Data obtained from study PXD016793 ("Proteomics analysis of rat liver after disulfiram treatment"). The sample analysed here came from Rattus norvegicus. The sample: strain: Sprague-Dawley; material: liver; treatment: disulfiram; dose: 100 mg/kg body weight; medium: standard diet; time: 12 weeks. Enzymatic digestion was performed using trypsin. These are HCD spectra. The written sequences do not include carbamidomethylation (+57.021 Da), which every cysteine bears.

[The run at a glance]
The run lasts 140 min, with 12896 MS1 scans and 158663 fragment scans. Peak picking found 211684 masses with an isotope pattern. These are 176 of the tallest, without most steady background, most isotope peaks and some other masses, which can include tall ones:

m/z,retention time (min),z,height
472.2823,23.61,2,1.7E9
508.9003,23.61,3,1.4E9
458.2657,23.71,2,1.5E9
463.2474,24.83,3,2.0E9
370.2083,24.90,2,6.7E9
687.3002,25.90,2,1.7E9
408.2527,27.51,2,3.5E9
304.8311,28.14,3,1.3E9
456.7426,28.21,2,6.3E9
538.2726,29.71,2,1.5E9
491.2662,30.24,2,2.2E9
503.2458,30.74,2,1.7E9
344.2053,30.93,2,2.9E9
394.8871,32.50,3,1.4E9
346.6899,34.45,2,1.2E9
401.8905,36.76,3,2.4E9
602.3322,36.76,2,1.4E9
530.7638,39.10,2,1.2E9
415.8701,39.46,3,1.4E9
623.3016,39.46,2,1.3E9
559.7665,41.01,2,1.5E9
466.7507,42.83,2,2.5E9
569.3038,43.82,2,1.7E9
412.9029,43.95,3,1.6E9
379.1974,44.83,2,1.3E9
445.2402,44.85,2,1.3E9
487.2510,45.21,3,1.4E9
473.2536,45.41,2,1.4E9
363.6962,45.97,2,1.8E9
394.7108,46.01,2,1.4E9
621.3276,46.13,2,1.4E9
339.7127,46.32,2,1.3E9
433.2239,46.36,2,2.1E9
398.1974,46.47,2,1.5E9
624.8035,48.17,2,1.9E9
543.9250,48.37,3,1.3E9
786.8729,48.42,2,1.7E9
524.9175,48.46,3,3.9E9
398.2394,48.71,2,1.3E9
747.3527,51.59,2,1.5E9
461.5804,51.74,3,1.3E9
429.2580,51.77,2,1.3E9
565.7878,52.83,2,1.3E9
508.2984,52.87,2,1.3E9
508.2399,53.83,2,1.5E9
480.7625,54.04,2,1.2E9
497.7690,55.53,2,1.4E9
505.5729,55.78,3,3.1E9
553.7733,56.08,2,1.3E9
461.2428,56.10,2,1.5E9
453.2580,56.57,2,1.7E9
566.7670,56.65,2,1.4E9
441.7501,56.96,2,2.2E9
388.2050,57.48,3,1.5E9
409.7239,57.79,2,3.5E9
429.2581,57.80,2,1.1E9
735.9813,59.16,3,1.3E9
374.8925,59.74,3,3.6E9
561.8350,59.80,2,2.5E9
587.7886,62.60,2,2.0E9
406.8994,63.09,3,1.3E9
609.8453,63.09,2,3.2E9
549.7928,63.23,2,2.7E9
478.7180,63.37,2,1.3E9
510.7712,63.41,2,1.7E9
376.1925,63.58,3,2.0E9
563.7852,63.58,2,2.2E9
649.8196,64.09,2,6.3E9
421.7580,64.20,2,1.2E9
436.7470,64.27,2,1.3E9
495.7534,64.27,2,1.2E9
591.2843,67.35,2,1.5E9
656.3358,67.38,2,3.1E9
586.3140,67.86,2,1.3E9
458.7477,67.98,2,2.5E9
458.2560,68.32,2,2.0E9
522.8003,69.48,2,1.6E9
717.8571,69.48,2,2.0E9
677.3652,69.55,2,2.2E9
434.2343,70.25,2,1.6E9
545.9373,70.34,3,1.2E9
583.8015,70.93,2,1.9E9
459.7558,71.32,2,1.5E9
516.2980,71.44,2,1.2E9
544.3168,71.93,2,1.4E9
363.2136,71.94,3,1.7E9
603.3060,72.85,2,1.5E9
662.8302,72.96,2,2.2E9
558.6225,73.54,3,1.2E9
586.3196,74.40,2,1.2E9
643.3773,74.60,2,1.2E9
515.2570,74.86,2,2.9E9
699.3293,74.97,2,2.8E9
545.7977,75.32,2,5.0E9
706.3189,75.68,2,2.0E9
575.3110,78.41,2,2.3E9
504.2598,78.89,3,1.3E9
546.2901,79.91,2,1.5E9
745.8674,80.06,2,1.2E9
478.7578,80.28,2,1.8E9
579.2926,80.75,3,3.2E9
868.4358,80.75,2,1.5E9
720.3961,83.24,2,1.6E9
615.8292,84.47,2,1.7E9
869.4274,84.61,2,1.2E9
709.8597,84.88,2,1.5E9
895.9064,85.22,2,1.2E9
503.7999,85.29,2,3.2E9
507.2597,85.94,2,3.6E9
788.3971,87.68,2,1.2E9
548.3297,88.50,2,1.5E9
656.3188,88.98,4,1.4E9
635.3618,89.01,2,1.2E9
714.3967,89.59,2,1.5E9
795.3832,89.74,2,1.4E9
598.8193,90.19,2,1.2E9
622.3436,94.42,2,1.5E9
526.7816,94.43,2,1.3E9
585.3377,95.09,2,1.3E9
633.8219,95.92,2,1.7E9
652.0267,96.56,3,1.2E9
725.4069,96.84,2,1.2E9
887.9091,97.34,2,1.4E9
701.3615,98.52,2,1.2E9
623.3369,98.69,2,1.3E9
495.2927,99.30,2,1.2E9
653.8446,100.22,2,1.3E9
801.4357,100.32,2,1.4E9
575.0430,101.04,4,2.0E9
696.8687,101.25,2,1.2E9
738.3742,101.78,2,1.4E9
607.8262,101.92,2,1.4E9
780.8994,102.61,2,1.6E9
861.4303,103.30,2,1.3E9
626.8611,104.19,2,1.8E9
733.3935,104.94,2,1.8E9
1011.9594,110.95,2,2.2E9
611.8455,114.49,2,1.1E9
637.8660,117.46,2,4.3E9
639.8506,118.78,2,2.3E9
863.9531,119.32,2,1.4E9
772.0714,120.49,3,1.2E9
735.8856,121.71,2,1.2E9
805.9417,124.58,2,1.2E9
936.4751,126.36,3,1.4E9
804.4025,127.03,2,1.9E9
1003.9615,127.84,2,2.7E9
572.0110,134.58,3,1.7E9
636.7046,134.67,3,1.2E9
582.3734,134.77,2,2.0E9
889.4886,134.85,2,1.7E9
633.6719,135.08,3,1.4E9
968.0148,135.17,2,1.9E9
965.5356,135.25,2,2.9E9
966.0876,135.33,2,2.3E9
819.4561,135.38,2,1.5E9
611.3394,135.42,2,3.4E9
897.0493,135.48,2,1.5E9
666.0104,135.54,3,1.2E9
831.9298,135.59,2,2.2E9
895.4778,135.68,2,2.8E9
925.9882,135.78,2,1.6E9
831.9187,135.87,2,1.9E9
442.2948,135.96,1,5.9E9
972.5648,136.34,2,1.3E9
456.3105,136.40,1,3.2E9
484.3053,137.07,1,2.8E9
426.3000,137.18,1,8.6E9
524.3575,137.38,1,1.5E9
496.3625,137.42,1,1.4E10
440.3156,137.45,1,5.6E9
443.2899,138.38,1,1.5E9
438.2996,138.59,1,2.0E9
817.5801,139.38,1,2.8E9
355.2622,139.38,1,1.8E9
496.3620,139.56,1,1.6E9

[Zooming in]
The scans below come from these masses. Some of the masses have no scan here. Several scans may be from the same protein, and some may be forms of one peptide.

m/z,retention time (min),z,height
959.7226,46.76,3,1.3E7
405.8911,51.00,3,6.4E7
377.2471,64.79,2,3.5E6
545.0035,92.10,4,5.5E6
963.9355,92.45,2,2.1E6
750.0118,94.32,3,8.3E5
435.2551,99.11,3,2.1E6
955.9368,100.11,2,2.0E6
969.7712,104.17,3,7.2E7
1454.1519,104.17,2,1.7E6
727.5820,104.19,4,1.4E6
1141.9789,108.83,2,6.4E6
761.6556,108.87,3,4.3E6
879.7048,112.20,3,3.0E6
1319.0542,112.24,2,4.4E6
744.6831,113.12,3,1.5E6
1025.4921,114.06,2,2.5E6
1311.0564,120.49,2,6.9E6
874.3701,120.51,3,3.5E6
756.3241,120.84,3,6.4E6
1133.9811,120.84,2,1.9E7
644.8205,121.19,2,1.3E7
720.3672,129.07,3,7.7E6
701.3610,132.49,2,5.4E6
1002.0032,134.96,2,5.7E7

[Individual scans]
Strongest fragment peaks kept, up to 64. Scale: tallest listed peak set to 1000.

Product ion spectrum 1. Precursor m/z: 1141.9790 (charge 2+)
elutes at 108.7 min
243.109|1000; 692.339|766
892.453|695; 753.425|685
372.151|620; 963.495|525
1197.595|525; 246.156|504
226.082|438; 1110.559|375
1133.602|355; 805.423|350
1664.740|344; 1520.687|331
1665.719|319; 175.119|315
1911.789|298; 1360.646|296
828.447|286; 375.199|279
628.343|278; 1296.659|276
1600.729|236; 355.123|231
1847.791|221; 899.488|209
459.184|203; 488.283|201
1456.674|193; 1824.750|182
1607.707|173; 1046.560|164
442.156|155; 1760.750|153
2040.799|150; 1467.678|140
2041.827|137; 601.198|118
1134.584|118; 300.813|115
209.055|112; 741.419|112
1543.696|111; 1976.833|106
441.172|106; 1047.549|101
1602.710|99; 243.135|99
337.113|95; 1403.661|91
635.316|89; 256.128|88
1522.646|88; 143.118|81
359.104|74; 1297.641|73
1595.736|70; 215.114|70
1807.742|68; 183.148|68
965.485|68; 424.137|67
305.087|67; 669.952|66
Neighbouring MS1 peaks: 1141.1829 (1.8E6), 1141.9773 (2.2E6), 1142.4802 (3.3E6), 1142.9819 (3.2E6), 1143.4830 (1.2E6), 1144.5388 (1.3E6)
Fragment matches: 175.119 y1, 215.114 a2, 226.082 b2-NH3, 243.109 b2, 243.135 int. LE, 246.156 y2, 355.123 b3-NH3, 372.151 b3, 375.199 y3, 441.172 b4-H2O, 442.156 b4-NH3, 459.184 b4, 488.283 y4, 601.198 b5-H2O, 628.343 y6-CH4SO, 635.316 y5, 692.339 y6, 805.423 y7, 892.453 y8, 899.488 y9-CH4SO, 963.495 y9, 1046.560 y10-CH4SO, 1110.559 y10, 1133.602 y11-CH4SO, 1197.595 y11, 1296.659 y12-CH4SO, 1360.646 y12, 1520.687 y13, 1607.707 y14, 1664.740 y15, 1807.742 y16-NH3, 1824.750 y16, 1911.789 y17
First choice: NQESCGSCYSFASLGM(ox)LEAR
ID confidence: high
Other possibilities: none
From: Dipeptidyl peptidase 1 (Ctsc, P80067)

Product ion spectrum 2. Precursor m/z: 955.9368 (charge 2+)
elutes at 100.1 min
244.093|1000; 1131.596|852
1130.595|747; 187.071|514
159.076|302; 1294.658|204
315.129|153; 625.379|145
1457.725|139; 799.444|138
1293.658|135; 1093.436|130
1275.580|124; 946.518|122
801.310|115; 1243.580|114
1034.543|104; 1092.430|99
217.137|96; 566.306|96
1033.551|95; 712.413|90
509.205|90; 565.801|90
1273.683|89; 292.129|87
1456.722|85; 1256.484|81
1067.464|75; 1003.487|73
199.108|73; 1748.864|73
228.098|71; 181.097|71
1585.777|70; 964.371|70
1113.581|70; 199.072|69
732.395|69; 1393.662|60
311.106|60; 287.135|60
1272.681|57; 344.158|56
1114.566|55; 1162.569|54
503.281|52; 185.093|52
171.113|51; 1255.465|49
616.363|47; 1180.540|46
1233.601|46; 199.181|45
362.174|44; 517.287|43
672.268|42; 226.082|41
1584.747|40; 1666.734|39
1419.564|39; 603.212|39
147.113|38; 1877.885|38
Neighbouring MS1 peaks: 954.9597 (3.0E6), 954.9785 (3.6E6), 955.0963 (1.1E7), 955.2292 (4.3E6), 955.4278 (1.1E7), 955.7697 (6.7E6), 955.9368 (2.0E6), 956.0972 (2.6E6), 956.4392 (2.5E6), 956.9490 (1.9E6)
Fragment matches: 147.113 y1, 217.137 a2, 503.281 y4, 616.363 y5, 712.413 y6-NH3, 1162.569 y10, 1233.601 y11, 1666.734 y15
First choice: MLGDTCADCGTILLQDK
ID confidence: fairly high
Other possibilities: none
From: Mammary tumor virus receptor 2, isoform CRA_a (Znrd2, A6HZ96)

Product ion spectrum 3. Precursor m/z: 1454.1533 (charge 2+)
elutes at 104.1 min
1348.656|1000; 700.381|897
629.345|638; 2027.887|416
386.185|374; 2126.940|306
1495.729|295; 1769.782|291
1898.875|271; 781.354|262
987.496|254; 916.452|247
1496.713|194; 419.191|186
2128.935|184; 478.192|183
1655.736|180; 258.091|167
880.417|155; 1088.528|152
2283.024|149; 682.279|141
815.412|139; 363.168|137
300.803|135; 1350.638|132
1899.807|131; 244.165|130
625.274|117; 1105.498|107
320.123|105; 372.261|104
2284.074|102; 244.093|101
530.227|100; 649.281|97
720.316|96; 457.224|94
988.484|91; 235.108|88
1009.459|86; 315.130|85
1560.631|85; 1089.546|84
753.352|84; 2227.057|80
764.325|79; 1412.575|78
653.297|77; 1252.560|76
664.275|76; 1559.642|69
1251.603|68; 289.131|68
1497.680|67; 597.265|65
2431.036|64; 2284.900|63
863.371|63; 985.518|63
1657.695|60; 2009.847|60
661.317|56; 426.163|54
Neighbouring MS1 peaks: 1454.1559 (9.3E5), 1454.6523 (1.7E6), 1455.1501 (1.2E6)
Fragment matches: 235.108 b2, 244.093 int. QD, 244.165 y2, 258.091 int. PC, 289.131 int. CK, 315.130 int. AQD, 320.123 int. DFG, 363.168 b3, 372.261 y3, 386.185 int. PCK, 419.191 int. DFGV, 457.224 int. APCK, 478.192 b4, 597.265 a5, 625.274 b5, 629.345 y5, 649.281 int. PYTATD, 664.275 b6-H2O, 682.279 b6, 700.381 y6, 753.352 a7, 764.325 b7-NH3, 781.354 b7, 815.412 y7, 880.417 b8, 916.452 y8, 987.496 y9, 1009.459 b9, 1088.528 y10, 1251.603 y11, 1252.560 b11, 1348.656 y12, 1412.575 b12, 1495.729 y13, 1559.642 b13, 1655.736 y14, 1769.782 y15, 1898.875 y16, 2009.847 y17-H2O, 2027.887 y17, 2126.940 y18, 2283.024 y20
First choice: YAQDFGVVEENCFPYTATDAPCKPK
ID confidence: high
Other possibilities: none
From: Dipeptidyl peptidase 1 (Ctsc, P80067)

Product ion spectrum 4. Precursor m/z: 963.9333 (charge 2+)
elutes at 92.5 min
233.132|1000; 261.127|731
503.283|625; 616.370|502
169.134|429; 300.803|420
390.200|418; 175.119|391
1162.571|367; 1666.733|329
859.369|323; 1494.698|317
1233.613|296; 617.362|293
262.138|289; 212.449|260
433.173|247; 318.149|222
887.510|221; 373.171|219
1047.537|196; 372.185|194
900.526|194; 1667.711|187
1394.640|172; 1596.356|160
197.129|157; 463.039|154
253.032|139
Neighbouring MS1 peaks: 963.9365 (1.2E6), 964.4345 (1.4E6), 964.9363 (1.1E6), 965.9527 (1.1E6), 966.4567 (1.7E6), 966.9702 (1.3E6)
Relative to scan 2, this peptide measures about 15.99 Da heavier. Shared peaks include that scan's y4, y5, y10, y11 and y15.
Fragment matches: 197.129 b2-CH4SO, 233.132 a2, 261.127 b2, 262.138 y2, 318.149 b3, 372.185 y3-H2O, 373.171 y3-NH3, 390.200 y3, 433.173 b4, 503.283 y4, 616.370 y5, 887.510 y8, 1047.537 y9, 1162.571 y10, 1233.613 y11, 1494.698 y13, 1666.733 y15
First choice: M(ox)LGDTCADCGTILLQDK
ID confidence: high
Other possibilities: none
From: Mammary tumor virus receptor 2, isoform CRA_a (Znrd2, A6HZ96)

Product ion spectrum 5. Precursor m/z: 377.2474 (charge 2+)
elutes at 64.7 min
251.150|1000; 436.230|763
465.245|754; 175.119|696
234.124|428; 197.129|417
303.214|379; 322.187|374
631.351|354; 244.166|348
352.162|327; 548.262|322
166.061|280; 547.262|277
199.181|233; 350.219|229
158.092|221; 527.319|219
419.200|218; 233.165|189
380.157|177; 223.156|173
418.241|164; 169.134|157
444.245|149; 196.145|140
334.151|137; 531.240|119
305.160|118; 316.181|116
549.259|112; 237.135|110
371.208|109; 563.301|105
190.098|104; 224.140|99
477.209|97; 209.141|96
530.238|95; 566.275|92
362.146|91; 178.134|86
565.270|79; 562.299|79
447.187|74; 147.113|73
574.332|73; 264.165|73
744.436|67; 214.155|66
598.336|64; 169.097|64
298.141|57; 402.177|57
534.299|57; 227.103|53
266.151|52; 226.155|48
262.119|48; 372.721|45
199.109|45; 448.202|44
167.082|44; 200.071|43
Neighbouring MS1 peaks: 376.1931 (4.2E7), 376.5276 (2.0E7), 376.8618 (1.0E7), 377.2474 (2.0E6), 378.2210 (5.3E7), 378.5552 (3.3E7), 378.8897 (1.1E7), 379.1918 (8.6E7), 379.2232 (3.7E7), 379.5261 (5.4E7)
Fragment matches: nothing assigned
First choice: not identified
A peptide near this m/z would explain some peaks: LHVDPENFR (3+), giving 175.119 y1, 251.150 b2, 322.187 y2, 350.219 b3, 436.230 y3, 465.245 b4, 562.299 b5, 565.270 y4

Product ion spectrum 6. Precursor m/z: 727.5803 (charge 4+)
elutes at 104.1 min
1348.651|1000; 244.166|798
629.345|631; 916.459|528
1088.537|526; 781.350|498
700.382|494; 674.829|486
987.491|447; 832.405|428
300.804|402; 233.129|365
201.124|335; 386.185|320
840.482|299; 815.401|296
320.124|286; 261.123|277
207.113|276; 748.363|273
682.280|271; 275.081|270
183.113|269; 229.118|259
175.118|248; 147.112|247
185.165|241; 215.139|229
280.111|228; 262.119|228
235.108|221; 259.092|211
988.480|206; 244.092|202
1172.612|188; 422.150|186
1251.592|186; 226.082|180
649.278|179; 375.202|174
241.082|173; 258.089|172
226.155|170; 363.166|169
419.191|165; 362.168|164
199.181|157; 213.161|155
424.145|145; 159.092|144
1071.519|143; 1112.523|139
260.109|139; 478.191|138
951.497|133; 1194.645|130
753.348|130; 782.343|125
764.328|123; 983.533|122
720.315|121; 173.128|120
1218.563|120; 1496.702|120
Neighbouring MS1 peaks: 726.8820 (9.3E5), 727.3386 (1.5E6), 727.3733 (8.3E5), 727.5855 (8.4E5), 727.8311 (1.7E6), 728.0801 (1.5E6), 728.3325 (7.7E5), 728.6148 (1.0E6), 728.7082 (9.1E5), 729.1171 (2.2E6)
Same neutral mass as scan 3, in a different charge state and at about the same time. The peaks in common include scan 3's y5, y6, y7, y8, y9, y10, y11 and y12.
Fragment matches: 147.112 y1, 201.124 int. VE-CO, 207.113 a2, 226.155 y2-H2O, 229.118 int. VE, 233.129 int. PY-CO, 235.108 b2, 241.082 int. EE-H2O, 244.092 int. QD, 244.166 y2, 258.089 int. PC, 259.092 int. EE, 261.123 int. PY, 275.081 int. NC, 320.124 int. DFG, 362.168 int. PYT, 363.166 b3, 386.185 int. PCK, 419.191 int. DFGV, 422.150 int. NCF, 478.191 b4, 629.345 y5, 649.278 int. PYTATD, 674.829 y12^2, 682.280 b6, 700.382 y6, 748.363 y13^2, 764.328 b7-NH3, 781.350 b7, 815.401 y7, 916.459 y8, 987.491 y9, 1071.519 y10-NH3, 1088.537 y10, 1251.592 y11, 1348.651 y12
First choice: YAQDFGVVEENCFPYTATDAPCKPK
ID confidence: high
Other possibilities: none
From: Dipeptidyl peptidase 1 (Ctsc, P80067)

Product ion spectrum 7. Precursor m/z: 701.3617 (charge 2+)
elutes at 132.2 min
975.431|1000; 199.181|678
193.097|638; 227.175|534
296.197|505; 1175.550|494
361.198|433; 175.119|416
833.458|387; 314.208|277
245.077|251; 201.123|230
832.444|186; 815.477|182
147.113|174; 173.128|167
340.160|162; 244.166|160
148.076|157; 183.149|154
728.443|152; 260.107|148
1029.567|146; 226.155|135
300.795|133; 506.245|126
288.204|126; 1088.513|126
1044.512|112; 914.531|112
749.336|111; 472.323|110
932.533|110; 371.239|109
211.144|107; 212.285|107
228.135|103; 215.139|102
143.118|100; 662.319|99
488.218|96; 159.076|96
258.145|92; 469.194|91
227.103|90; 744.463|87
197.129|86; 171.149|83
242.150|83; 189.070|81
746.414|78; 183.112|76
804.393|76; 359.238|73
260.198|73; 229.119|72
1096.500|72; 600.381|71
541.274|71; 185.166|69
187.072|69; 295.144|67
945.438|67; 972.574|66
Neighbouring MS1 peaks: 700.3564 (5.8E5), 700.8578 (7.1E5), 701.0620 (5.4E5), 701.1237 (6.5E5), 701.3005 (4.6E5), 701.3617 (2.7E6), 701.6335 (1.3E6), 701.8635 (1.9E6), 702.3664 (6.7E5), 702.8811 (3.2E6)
Fragment matches: 173.128 int. LS-CO, 175.119 y1, 183.112 int. LS-H2O, 183.149 int. LP-CO, 199.181 a2, 201.123 int. LS, 211.144 int. LP, 227.103 int. PE, 227.175 b2, 296.197 b3-H2O, 314.208 b3, 361.198 y2, 488.218 y7^2, 749.336 y5, 975.431 y7, 1088.513 y8, 1175.550 y9
First choice: ILSLPESWDWR
ID confidence: high
Other possibilities: none
From: Dipeptidyl peptidase 1 (Ctsc, P80067)

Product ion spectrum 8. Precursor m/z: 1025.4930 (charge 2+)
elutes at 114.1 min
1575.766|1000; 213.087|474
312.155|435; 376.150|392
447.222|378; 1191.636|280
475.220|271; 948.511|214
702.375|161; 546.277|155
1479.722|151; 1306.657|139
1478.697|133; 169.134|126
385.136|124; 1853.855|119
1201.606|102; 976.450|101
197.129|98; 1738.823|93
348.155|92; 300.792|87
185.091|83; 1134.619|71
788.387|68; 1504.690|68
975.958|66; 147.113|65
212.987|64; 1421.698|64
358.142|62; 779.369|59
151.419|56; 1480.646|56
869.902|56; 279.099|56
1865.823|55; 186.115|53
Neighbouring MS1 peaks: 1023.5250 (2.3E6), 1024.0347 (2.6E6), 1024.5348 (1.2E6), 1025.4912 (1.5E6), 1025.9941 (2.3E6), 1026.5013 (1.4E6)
Fragment matches: 169.134 a2, 185.091 int. PS, 197.129 b2, 213.087 int. PD, 279.099 int. DY, 312.155 b3, 376.150 int. PDY, 385.136 int. PGDD, 447.222 a4, 475.220 b4, 546.277 y5, 702.375 y6, 779.369 y15-H2O^2, 788.387 y15^2, 869.902 y16^2, 948.511 y8, 975.958 y18^2, 1134.619 y10, 1191.636 y11, 1306.657 y12, 1421.698 y13, 1478.697 y14, 1504.690 b14, 1575.766 y15, 1738.823 y16, 1853.855 y17
First choice: VPDYPGDDGSVFVRPSTEL
ID confidence: high
Other possibilities: none
From: Prostaglandin G/H synthase 1 (Ptgs1, Q63921)

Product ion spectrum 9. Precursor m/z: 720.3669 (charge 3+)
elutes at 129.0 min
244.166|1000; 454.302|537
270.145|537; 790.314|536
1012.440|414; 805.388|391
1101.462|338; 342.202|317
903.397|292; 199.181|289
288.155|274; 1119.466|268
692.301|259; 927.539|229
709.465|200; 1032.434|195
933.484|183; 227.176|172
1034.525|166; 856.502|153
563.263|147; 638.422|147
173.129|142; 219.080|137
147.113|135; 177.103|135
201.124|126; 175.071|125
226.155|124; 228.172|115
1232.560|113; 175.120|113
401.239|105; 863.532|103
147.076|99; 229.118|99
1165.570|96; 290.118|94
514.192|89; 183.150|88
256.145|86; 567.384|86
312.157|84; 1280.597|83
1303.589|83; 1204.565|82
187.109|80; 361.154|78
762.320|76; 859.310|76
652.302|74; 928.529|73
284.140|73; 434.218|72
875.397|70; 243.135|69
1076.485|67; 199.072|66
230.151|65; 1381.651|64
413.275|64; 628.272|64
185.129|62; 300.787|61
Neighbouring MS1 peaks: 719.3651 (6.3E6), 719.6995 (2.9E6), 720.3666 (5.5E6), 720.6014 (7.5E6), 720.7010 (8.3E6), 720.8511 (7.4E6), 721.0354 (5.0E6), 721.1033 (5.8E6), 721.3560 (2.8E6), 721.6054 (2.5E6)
Fragment matches: 147.113 y1, 173.129 int. SI-CO, 185.129 int. AI, 201.124 int. SI, 219.080 int. AM(ox), 226.155 y2-H2O, 243.135 int. IE, 244.166 y2, 290.118 int. AM(ox)A, 361.154 int. AM(ox)AA, 454.302 y4, 567.384 y5, 638.422 y6, 652.302 b12^2, 709.465 y7, 762.320 a7, 790.314 b7, 856.502 y8, 863.532 y9-CH4SO, 903.397 b8, 927.539 y9, 1032.434 b9, 1101.462 b10-H2O, 1119.466 b10, 1204.565 a11, 1232.560 b11, 1303.589 b12
First choice: RGTDECAIESIAM(ox)AAIPIPK
ID confidence: high
Other possibilities: none
From: Dipeptidyl peptidase 1 (Ctsc, P80067)
Probable second peptide in the scan: SSILLDVKPWDDETDMTKLEECVR (4+), giving 175.071 b2, 175.120 y1, 288.155 b3, 401.239 b4, 434.218 y3, 563.263 y4, 692.301 y5, 805.388 y6, 933.484 y7, 1034.525 y8, 1165.570 y9, 1280.597 y10, 1381.651 y11

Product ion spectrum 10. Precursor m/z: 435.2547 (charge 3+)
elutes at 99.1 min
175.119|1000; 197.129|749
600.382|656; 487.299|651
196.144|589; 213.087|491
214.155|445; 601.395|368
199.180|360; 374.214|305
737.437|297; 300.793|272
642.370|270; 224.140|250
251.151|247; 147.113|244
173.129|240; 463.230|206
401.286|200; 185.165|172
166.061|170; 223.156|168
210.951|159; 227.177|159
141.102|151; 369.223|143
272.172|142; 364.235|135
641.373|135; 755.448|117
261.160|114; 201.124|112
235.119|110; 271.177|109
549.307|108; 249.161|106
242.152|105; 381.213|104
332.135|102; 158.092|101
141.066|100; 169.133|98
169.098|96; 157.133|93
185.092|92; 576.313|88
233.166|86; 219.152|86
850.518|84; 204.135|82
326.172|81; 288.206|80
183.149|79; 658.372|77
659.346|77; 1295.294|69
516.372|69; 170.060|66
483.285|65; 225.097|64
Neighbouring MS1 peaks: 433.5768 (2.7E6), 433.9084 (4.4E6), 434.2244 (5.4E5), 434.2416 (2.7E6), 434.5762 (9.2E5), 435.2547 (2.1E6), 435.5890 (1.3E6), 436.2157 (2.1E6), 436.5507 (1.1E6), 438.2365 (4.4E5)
Fragment matches: 158.092 y1-NH3, 175.119 y1, 214.155 a2, 224.140 b2-H2O, 242.152 b2, 326.172 int. LPD, 364.235 int. IHL, 369.223 y6^2, 374.214 y3, 463.230 int. PDIH, 483.285 y8^2, 487.299 y4, 549.307 b5-H2O, 576.313 int. PDIHL, 600.382 y5, 737.437 y6, 850.518 y7
First choice: QLPDIHLLAQR
ID confidence: high
Other possibilities: none
From: Prostaglandin G/H synthase 1 (Ptgs1, Q63921)

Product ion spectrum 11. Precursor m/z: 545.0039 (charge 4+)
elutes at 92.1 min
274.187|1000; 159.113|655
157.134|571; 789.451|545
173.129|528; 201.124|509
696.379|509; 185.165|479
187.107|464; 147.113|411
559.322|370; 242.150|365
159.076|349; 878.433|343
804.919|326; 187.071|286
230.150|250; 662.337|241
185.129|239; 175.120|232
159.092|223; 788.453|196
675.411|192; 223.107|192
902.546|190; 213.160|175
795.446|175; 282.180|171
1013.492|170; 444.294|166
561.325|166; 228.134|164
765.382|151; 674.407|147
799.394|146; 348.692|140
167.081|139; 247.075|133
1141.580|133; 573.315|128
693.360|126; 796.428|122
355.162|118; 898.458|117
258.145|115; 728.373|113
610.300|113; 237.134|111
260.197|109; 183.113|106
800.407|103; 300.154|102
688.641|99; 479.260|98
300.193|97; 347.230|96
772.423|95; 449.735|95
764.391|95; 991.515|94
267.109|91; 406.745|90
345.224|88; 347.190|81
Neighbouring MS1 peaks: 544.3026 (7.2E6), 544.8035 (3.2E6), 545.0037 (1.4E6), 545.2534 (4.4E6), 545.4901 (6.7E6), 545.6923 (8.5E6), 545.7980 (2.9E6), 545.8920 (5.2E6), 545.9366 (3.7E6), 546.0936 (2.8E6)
Fragment matches: 159.092 imm W, 173.129 a2, 175.120 y1, 183.113 b2-H2O, 201.124 b2, 345.224 y3, 348.692 y6^2, 444.294 y4, 559.322 y5, 688.641 y17^3, 696.379 y6, 795.446 y7
First choice: ISYCHETM(ox)TGWVHDVLGR
ID confidence: medium
Other possibilities: ISYCHETMTGW(ox)VHDVLGR, very low
The doubt is over which residue is modified.
From: Dipeptidyl peptidase 1 (Ctsc, P80067)

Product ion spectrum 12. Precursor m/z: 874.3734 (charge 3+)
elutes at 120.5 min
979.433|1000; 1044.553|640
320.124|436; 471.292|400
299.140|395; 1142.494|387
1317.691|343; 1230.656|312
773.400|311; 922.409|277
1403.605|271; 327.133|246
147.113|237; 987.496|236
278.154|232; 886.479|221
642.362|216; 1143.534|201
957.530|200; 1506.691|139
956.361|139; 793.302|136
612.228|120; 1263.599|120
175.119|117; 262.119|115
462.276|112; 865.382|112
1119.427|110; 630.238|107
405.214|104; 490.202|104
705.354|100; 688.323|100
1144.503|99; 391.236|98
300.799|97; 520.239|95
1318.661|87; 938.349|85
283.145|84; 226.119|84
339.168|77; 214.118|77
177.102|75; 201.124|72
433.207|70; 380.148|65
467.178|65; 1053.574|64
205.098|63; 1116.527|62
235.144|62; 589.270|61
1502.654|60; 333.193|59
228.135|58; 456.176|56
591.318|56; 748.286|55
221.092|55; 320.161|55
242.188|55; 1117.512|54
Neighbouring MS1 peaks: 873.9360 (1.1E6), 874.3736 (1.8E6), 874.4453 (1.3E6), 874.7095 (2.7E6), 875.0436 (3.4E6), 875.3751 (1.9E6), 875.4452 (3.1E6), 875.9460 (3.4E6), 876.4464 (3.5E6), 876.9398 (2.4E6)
Fragment matches: 147.113 y1, 177.102 int. GF-CO, 205.098 int. GF, 214.118 int. VGG, 221.092 int. YG, 262.119 int. GGF, 278.154 y2, 299.140 a2, 320.161 int. YVG, 327.133 b2, 391.236 y3, 456.176 int. EYY, 462.276 y4, 467.178 int. YSSE, 591.318 y5, 612.228 b5-H2O, 630.238 b5, 705.354 y6, 793.302 b6, 865.382 y7, 922.409 y8, 938.349 b7-H2O, 956.361 b7, 979.433 y9, 1119.427 b8, 1142.494 y10, 1403.605 y13
First choice: YYSSEYYYVGGFYGGCNEALMK
ID confidence: high
Other possibilities: none
From: Dipeptidyl peptidase 1 (Ctsc, P80067)
Probable second peptide in the scan: IKGWFEPLVEDMQR (2+), giving 175.119 y1, 242.188 b2, 987.496 y8, 1116.527 y9, 1263.599 y10, 1506.691 y12

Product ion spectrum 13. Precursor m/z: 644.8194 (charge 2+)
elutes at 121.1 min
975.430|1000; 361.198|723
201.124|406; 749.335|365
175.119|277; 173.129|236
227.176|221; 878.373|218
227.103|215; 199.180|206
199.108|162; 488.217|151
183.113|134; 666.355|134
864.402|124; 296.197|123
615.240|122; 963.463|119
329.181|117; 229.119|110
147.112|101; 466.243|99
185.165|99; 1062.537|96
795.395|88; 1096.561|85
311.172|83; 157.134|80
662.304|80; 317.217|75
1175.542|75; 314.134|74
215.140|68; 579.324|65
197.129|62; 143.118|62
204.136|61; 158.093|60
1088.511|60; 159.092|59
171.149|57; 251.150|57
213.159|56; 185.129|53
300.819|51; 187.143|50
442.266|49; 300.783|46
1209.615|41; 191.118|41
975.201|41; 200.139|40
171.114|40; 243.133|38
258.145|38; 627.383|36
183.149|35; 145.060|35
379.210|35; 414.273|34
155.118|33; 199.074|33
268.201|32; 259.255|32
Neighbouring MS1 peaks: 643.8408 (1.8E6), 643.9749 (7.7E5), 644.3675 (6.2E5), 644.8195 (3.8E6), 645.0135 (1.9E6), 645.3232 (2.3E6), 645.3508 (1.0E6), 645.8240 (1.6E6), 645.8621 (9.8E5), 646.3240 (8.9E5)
Compared with scan 7, the neutral mass is about 113.08 Da lighter. The peaks in common include that scan's y1, y2, y5, y7, y7^2, y8 and y9. Shifted by that mass: that scan's b3 to 201.124 (b2 here).
Fragment matches: 158.093 y1-NH3, 159.092 imm W, 173.129 a2, 175.119 y1, 183.113 b2-H2O, 199.108 int. PE-CO, 201.124 b2, 227.103 int. PE, 296.197 b3-H2O, 314.134 int. PES, 361.198 y2, 488.217 y7^2, 615.240 int. PESWD, 662.304 y4, 749.335 y5, 795.395 b7-H2O, 878.373 y6, 975.430 y7, 1088.511 y8, 1175.542 y9
First choice: LSLPESWDWR
ID confidence: high
Other possibilities: none
From: Dipeptidyl peptidase 1 (Ctsc, P80067)

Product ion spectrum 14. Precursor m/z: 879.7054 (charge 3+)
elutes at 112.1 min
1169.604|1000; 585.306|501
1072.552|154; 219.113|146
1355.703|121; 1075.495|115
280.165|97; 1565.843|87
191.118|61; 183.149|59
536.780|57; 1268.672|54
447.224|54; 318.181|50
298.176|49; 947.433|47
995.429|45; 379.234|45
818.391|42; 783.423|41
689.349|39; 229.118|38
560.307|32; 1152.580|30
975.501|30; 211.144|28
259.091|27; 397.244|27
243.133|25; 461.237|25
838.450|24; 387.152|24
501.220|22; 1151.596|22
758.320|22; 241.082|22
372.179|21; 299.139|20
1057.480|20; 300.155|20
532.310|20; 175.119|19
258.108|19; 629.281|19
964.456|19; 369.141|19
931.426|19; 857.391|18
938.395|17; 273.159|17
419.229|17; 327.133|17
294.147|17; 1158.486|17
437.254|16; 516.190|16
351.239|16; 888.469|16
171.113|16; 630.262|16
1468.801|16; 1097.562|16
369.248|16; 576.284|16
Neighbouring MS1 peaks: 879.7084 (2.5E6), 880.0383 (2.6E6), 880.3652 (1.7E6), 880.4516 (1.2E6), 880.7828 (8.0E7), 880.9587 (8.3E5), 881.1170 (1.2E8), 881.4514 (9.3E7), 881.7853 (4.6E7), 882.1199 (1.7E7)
Relative to scan 12, the neutral mass is about 16.00 Da heavier. The peaks in common include scan 12's b2. Moved by the same mass: that scan's y2 to 294.147, y8 to 938.395, y9 to 995.429, y10 to 1158.486.
Fragment matches: 294.147 y2, 299.139 a2, 327.133 b2, 461.237 y4-NH3, 931.426 y9-CH4SO, 938.395 y8, 995.429 y9, 1158.486 y10
First choice: YYSSEYYYVGGFYGGCNEALM(ox)K
ID confidence: low
Other possibilities: none
From: Dipeptidyl peptidase 1 (Ctsc, P80067), if the peptide is right

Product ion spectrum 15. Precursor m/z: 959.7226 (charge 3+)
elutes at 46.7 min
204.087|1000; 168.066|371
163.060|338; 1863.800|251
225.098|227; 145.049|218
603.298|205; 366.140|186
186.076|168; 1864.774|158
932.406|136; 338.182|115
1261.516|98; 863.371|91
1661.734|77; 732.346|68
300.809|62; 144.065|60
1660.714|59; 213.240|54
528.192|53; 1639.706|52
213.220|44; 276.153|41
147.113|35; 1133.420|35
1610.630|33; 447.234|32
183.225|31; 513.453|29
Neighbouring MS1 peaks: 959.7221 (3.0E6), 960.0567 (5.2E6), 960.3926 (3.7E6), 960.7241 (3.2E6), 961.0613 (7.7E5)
Fragment matches: nothing assigned
First choice: none found

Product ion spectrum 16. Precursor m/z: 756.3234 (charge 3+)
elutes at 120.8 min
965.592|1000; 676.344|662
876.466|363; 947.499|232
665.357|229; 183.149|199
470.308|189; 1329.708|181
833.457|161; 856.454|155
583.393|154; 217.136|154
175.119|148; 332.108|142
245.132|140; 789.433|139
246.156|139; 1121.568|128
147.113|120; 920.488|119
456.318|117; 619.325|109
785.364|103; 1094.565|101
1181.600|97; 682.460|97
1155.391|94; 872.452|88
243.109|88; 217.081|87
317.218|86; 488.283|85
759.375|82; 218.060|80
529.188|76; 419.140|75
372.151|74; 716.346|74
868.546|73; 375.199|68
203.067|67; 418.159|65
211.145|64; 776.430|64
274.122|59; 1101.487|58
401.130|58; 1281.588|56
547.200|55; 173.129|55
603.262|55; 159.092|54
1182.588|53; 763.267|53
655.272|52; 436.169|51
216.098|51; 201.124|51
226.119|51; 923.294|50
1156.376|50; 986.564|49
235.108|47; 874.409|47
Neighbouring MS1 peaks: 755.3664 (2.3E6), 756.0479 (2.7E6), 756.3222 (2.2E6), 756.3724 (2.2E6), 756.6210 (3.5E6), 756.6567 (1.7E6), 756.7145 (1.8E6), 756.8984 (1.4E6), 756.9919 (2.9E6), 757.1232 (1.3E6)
Compared with scan 1, this peptide measures about 16.00 Da lighter. Recurring here: scan 1's b2, b3, y1, y2, y3 and y4. Shifted by that mass: scan 1's y5 to 619.325, y6 to 676.344, y7 to 789.433, y8 to 876.466, y9 to 947.499.
Fragment matches: 175.119 y1, 243.109 b2, 246.156 y2, 372.151 b3, 375.199 y3, 488.283 y4, 619.325 y5, 676.344 y6, 763.267 b7, 789.433 y7, 876.466 y8, 923.294 b8, 947.499 y9, 1094.565 y10, 1155.391 b10-H2O, 1156.376 b10-NH3, 1181.600 y11
First choice: NQESCGSCYSFASLGMLEAR
ID confidence: high
Other possibilities: none
From: Dipeptidyl peptidase 1 (Ctsc, P80067)

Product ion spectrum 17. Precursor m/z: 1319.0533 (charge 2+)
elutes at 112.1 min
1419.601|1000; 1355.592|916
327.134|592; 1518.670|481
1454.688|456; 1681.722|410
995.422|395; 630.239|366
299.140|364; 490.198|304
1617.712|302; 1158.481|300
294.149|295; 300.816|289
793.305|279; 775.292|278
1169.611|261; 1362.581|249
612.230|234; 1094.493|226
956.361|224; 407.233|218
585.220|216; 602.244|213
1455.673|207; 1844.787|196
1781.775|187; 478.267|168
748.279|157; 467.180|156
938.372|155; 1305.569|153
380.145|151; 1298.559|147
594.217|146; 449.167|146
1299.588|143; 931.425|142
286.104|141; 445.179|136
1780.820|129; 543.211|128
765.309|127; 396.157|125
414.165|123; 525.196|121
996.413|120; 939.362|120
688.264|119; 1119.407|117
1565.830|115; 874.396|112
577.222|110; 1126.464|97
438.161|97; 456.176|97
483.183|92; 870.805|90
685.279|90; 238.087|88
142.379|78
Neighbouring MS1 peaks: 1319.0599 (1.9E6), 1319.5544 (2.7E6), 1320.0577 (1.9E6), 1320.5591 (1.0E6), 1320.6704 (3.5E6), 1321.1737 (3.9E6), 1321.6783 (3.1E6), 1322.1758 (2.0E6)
Compared with scan 12, this peptide measures about 15.99 Da heavier. The peaks in common include that scan's b2, b5, b6 and b7. Shifted by that mass: that scan's y2 to 294.149, y3 to 407.233, y4 to 478.267, y9 to 995.422, y10 to 1158.481.
Fragment matches: 294.149 y2, 299.140 a2, 327.134 b2, 380.145 int. SEY, 396.157 b3-H2O, 407.233 y3, 414.165 b3, 456.176 int. EYY, 467.180 int. YSSE, 478.267 y4, 483.183 b4-H2O, 490.198 int. YYY, 543.211 int. SEYY, 602.244 a5, 612.230 b5-H2O, 630.239 b5, 765.309 a6, 775.292 b6-H2O, 793.305 b6, 931.425 y9-CH4SO, 938.372 b7-H2O, 956.361 b7, 995.422 y9, 1094.493 y10-CH4SO, 1158.481 y10, 1305.569 y11, 1362.581 y12, 1419.601 y13, 1518.670 y14, 1681.722 y15, 1844.787 y16
First choice: YYSSEYYYVGGFYGGCNEALM(ox)K
ID confidence: high
Other possibilities: none
From: Dipeptidyl peptidase 1 (Ctsc, P80067)

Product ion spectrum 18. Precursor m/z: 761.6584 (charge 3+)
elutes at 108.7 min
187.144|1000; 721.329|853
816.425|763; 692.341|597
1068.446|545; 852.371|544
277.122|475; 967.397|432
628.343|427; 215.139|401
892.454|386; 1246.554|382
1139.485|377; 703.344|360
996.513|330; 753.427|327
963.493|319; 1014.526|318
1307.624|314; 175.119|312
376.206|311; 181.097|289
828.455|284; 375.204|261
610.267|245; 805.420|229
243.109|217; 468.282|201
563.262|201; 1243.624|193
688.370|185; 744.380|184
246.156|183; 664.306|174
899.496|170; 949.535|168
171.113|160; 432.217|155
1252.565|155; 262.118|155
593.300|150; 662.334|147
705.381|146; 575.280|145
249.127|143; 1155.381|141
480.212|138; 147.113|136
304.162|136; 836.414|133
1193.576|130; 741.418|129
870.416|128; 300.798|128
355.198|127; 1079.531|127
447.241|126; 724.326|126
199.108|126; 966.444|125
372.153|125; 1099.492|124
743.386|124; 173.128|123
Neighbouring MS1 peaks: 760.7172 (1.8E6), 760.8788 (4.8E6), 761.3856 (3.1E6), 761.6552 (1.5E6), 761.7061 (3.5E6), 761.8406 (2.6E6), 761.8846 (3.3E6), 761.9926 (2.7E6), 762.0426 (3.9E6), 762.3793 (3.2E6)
Same neutral mass as scan 1, in a different charge state and at about the same time. Shared peaks include that scan's b2, b3, y1, y2, y6, y7, y8 and y9.
Fragment matches: 175.119 y1, 243.109 b2, 246.156 y2, 372.153 b3, 628.343 y6-CH4SO, 692.341 y6, 805.420 y7, 828.455 y8-CH4SO, 892.454 y8, 899.496 y9-CH4SO, 963.493 y9, 1155.381 b10-H2O
First choice: NQESCGSCYSFASLGM(ox)LEAR
ID confidence: fairly high
Other possibilities: none
From: Dipeptidyl peptidase 1 (Ctsc, P80067)

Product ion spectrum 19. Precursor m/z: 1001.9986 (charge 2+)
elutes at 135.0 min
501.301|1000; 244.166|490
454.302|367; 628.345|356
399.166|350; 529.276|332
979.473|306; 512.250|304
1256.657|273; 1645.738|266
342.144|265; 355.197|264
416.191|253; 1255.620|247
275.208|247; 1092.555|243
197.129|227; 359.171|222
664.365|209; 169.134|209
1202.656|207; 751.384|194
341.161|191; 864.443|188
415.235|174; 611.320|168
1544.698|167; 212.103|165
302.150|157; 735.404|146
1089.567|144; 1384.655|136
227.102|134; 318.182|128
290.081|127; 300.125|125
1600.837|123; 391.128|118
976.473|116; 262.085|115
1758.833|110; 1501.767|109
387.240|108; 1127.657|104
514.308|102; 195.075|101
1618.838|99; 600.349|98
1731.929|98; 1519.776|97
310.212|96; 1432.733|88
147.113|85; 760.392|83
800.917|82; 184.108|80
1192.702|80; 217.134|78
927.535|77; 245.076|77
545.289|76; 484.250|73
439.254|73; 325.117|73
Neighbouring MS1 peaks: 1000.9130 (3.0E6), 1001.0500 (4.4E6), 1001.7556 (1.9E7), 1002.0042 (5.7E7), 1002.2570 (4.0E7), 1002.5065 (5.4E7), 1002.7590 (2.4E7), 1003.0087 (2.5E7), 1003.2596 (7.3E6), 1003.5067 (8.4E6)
Relative to scan 9, the neutral mass is about 156.10 Da lighter. The peaks in common include that scan's y1, y2, y4 and y9.
Fragment matches: 147.113 y1, 244.166 y2, 454.302 y4, 800.917 y15^2, 927.535 y9, 1127.657 y11, 1600.837 y15
First choice: GTDECAIESIAM(ox)AAIPIPK
ID confidence: fairly high
Other possibilities: none
From: Dipeptidyl peptidase 1 (Ctsc, P80067)

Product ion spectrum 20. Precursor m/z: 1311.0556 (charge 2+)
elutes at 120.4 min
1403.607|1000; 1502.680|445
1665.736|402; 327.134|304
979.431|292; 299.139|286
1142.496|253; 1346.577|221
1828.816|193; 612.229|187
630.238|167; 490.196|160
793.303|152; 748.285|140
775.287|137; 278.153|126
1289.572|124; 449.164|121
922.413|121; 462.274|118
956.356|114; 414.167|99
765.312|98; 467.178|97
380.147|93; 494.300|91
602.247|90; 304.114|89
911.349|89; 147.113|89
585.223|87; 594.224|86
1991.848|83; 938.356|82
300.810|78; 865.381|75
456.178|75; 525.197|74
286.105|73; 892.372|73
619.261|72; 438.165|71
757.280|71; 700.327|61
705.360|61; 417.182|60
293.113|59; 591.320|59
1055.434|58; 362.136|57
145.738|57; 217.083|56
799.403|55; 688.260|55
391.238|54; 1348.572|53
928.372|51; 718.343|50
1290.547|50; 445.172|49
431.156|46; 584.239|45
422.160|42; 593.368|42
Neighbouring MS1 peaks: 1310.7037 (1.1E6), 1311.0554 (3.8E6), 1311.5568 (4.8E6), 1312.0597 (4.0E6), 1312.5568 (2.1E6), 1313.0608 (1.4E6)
Same neutral mass as scan 12, in a different charge state and at about the same time. Recurring here: that scan's y4, y5, y6, y7, y8, y9, y10 and y13.
Fragment matches: 147.113 y1, 217.083 int. SE, 278.153 y2, 286.105 int. SSE-H2O, 293.113 int. EY, 299.139 a2, 304.114 int. SSE, 327.134 b2, 362.136 int. SEY-H2O, 380.147 int. SEY, 391.238 y3, 414.167 b3, 438.165 int. EYY-H2O, 456.178 int. EYY, 462.274 y4, 467.178 int. YSSE, 490.196 int. YYY, 591.320 y5, 602.247 a5, 612.229 b5-H2O, 630.238 b5, 705.360 y6, 765.312 a6, 775.287 b6-H2O, 793.303 b6, 865.381 y7, 922.413 y8, 928.372 a7, 938.356 b7-H2O, 956.356 b7, 979.431 y9, 1142.496 y10, 1289.572 y11, 1346.577 y12, 1403.607 y13, 1502.680 y14, 1665.736 y15, 1828.816 y16, 1991.848 y17
First choice: YYSSEYYYVGGFYGGCNEALMK
ID confidence: high
Other possibilities: none
From: Dipeptidyl peptidase 1 (Ctsc, P80067)

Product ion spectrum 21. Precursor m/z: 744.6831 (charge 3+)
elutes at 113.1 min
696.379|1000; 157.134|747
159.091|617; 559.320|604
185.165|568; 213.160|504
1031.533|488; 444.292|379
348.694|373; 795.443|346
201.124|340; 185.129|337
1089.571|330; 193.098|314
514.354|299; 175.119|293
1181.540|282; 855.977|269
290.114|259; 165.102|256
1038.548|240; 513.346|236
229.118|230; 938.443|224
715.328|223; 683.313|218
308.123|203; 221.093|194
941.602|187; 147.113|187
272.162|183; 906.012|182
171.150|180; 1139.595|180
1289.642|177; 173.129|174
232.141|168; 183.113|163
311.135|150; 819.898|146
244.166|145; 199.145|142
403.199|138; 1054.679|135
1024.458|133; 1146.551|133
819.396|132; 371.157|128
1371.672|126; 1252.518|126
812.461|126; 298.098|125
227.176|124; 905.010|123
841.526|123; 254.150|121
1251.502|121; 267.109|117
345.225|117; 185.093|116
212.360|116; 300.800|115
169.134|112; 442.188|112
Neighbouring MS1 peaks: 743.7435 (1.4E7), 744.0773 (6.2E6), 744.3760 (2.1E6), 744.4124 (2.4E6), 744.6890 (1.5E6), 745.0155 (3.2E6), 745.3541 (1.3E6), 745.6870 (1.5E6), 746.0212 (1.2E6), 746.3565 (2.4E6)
Fragment matches: 157.134 a2, 159.091 imm W, 173.129 int. IS-CO, 175.119 y1, 183.113 int. IS-H2O, 185.129 b2, 185.165 int. VL-CO, 201.124 int. IS, 213.160 int. VL, 232.141 y2, 244.166 a3, 254.150 b3-H2O, 267.109 int. HE, 272.162 b3, 298.098 int. CH, 345.225 y3, 348.694 y6^2, 444.292 y4, 559.320 y5, 683.313 y17^3, 696.379 y6, 795.443 y7, 819.396 y14^2, 819.898 y14^2 iso1, 1024.458 y17^2, 1038.548 y9, 1139.595 y10, 1251.502 b11, 1371.672 y12
First choice: AISYCHETMTGWVHDVLGR
ID confidence: high
Other possibilities: none
From: Dipeptidyl peptidase 1 (Ctsc, P80067)

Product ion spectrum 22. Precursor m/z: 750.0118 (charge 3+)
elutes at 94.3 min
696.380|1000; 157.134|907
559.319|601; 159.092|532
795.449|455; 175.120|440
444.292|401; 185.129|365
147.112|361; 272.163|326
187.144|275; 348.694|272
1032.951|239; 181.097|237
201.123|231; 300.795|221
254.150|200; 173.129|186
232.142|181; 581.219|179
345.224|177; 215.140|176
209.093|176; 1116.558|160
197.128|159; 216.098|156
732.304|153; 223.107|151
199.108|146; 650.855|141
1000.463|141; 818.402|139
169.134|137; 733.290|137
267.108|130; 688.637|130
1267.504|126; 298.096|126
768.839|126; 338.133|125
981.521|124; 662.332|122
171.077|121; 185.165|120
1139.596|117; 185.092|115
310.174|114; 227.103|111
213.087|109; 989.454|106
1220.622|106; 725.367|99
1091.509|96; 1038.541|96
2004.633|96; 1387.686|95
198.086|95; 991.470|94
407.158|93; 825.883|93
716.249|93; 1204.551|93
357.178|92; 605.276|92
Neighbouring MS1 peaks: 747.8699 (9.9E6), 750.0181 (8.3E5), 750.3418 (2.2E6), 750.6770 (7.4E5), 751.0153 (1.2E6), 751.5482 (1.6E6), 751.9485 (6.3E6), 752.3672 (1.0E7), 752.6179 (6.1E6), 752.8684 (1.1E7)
Compared with scan 21, the neutral mass is about 15.99 Da heavier. Recurring here: that scan's y3, y4, y5, y6, y6^2, y7, y9 and y10. Shifted by that mass, divided by the ion's charge: scan 21's b11 to 1267.504, y12 to 1387.686, y17^3 to 688.637.
Fragment matches: 157.134 a2, 159.092 imm W, 173.129 int. IS-CO, 175.120 y1, 185.129 b2, 201.123 int. IS, 232.142 y2, 254.150 b3-H2O, 267.108 int. HE, 272.163 b3, 298.096 int. CH, 345.224 y3, 348.694 y6^2, 407.158 int. TM(ox)TG, 444.292 y4, 559.319 y5, 688.637 y17^3, 696.380 y6, 732.304 b6, 795.449 y7, 818.402 y14-H2O^2, 981.521 y8, 1038.541 y9, 1139.596 y10, 1267.504 b11, 1387.686 y12
First choice: AISYCHETM(ox)TGWVHDVLGR
ID confidence: high
Other possibilities: none
From: Dipeptidyl peptidase 1 (Ctsc, P80067)

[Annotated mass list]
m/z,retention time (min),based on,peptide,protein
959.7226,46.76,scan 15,no label,-
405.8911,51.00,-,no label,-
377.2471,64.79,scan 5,no label,-
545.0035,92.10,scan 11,ISYCHETM(ox)TGWVHDVLGR (site uncertain),Ctsc
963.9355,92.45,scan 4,M(ox)LGDTCADCGTILLQDK,Znrd2
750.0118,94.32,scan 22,AISYCHETM(ox)TGWVHDVLGR,Ctsc
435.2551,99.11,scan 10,QLPDIHLLAQR,Ptgs1
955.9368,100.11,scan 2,MLGDTCADCGTILLQDK,Znrd2
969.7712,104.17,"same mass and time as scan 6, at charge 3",YAQDFGVVEENCFPYTATDAPCKPK,Ctsc
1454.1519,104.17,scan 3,YAQDFGVVEENCFPYTATDAPCKPK,Ctsc
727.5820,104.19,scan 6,YAQDFGVVEENCFPYTATDAPCKPK,Ctsc
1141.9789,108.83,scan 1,NQESCGSCYSFASLGM(ox)LEAR,Ctsc
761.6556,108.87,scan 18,NQESCGSCYSFASLGM(ox)LEAR,Ctsc
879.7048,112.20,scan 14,YYSSEYYYVGGFYGGCNEALM(ox)K (uncertain),"Ctsc, if the peptide is right"
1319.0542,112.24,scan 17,YYSSEYYYVGGFYGGCNEALM(ox)K,Ctsc
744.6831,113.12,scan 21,AISYCHETMTGWVHDVLGR,Ctsc
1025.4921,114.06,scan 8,VPDYPGDDGSVFVRPSTEL,Ptgs1
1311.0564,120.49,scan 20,YYSSEYYYVGGFYGGCNEALMK,Ctsc
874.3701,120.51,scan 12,YYSSEYYYVGGFYGGCNEALMK,Ctsc
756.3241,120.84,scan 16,NQESCGSCYSFASLGMLEAR,Ctsc
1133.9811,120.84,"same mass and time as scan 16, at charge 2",NQESCGSCYSFASLGMLEAR,Ctsc
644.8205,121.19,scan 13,LSLPESWDWR,Ctsc
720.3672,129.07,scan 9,RGTDECAIESIAM(ox)AAIPIPK,Ctsc
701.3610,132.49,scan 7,ILSLPESWDWR,Ctsc
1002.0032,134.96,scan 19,GTDECAIESIAM(ox)AAIPIPK,Ctsc

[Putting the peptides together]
- Scans 1, 3, 6, 7, 9, 11, 12, 13, 16, 17, 18, 19, 20, 21 and 22: 9 peptides of Dipeptidyl peptidase 1 (Ctsc, P80067). These scans cover residues 114-132, 227-237, 250-269, 309-333, 339-360 and 442-461 of its 462 residues. Scan 14 may belong here too.
- Scans 8 and 10: 2 peptides of Prostaglandin G/H synthase 1 (Ptgs1, Q63921). These scans cover residues 172-182 and 584-602 of its 602 residues.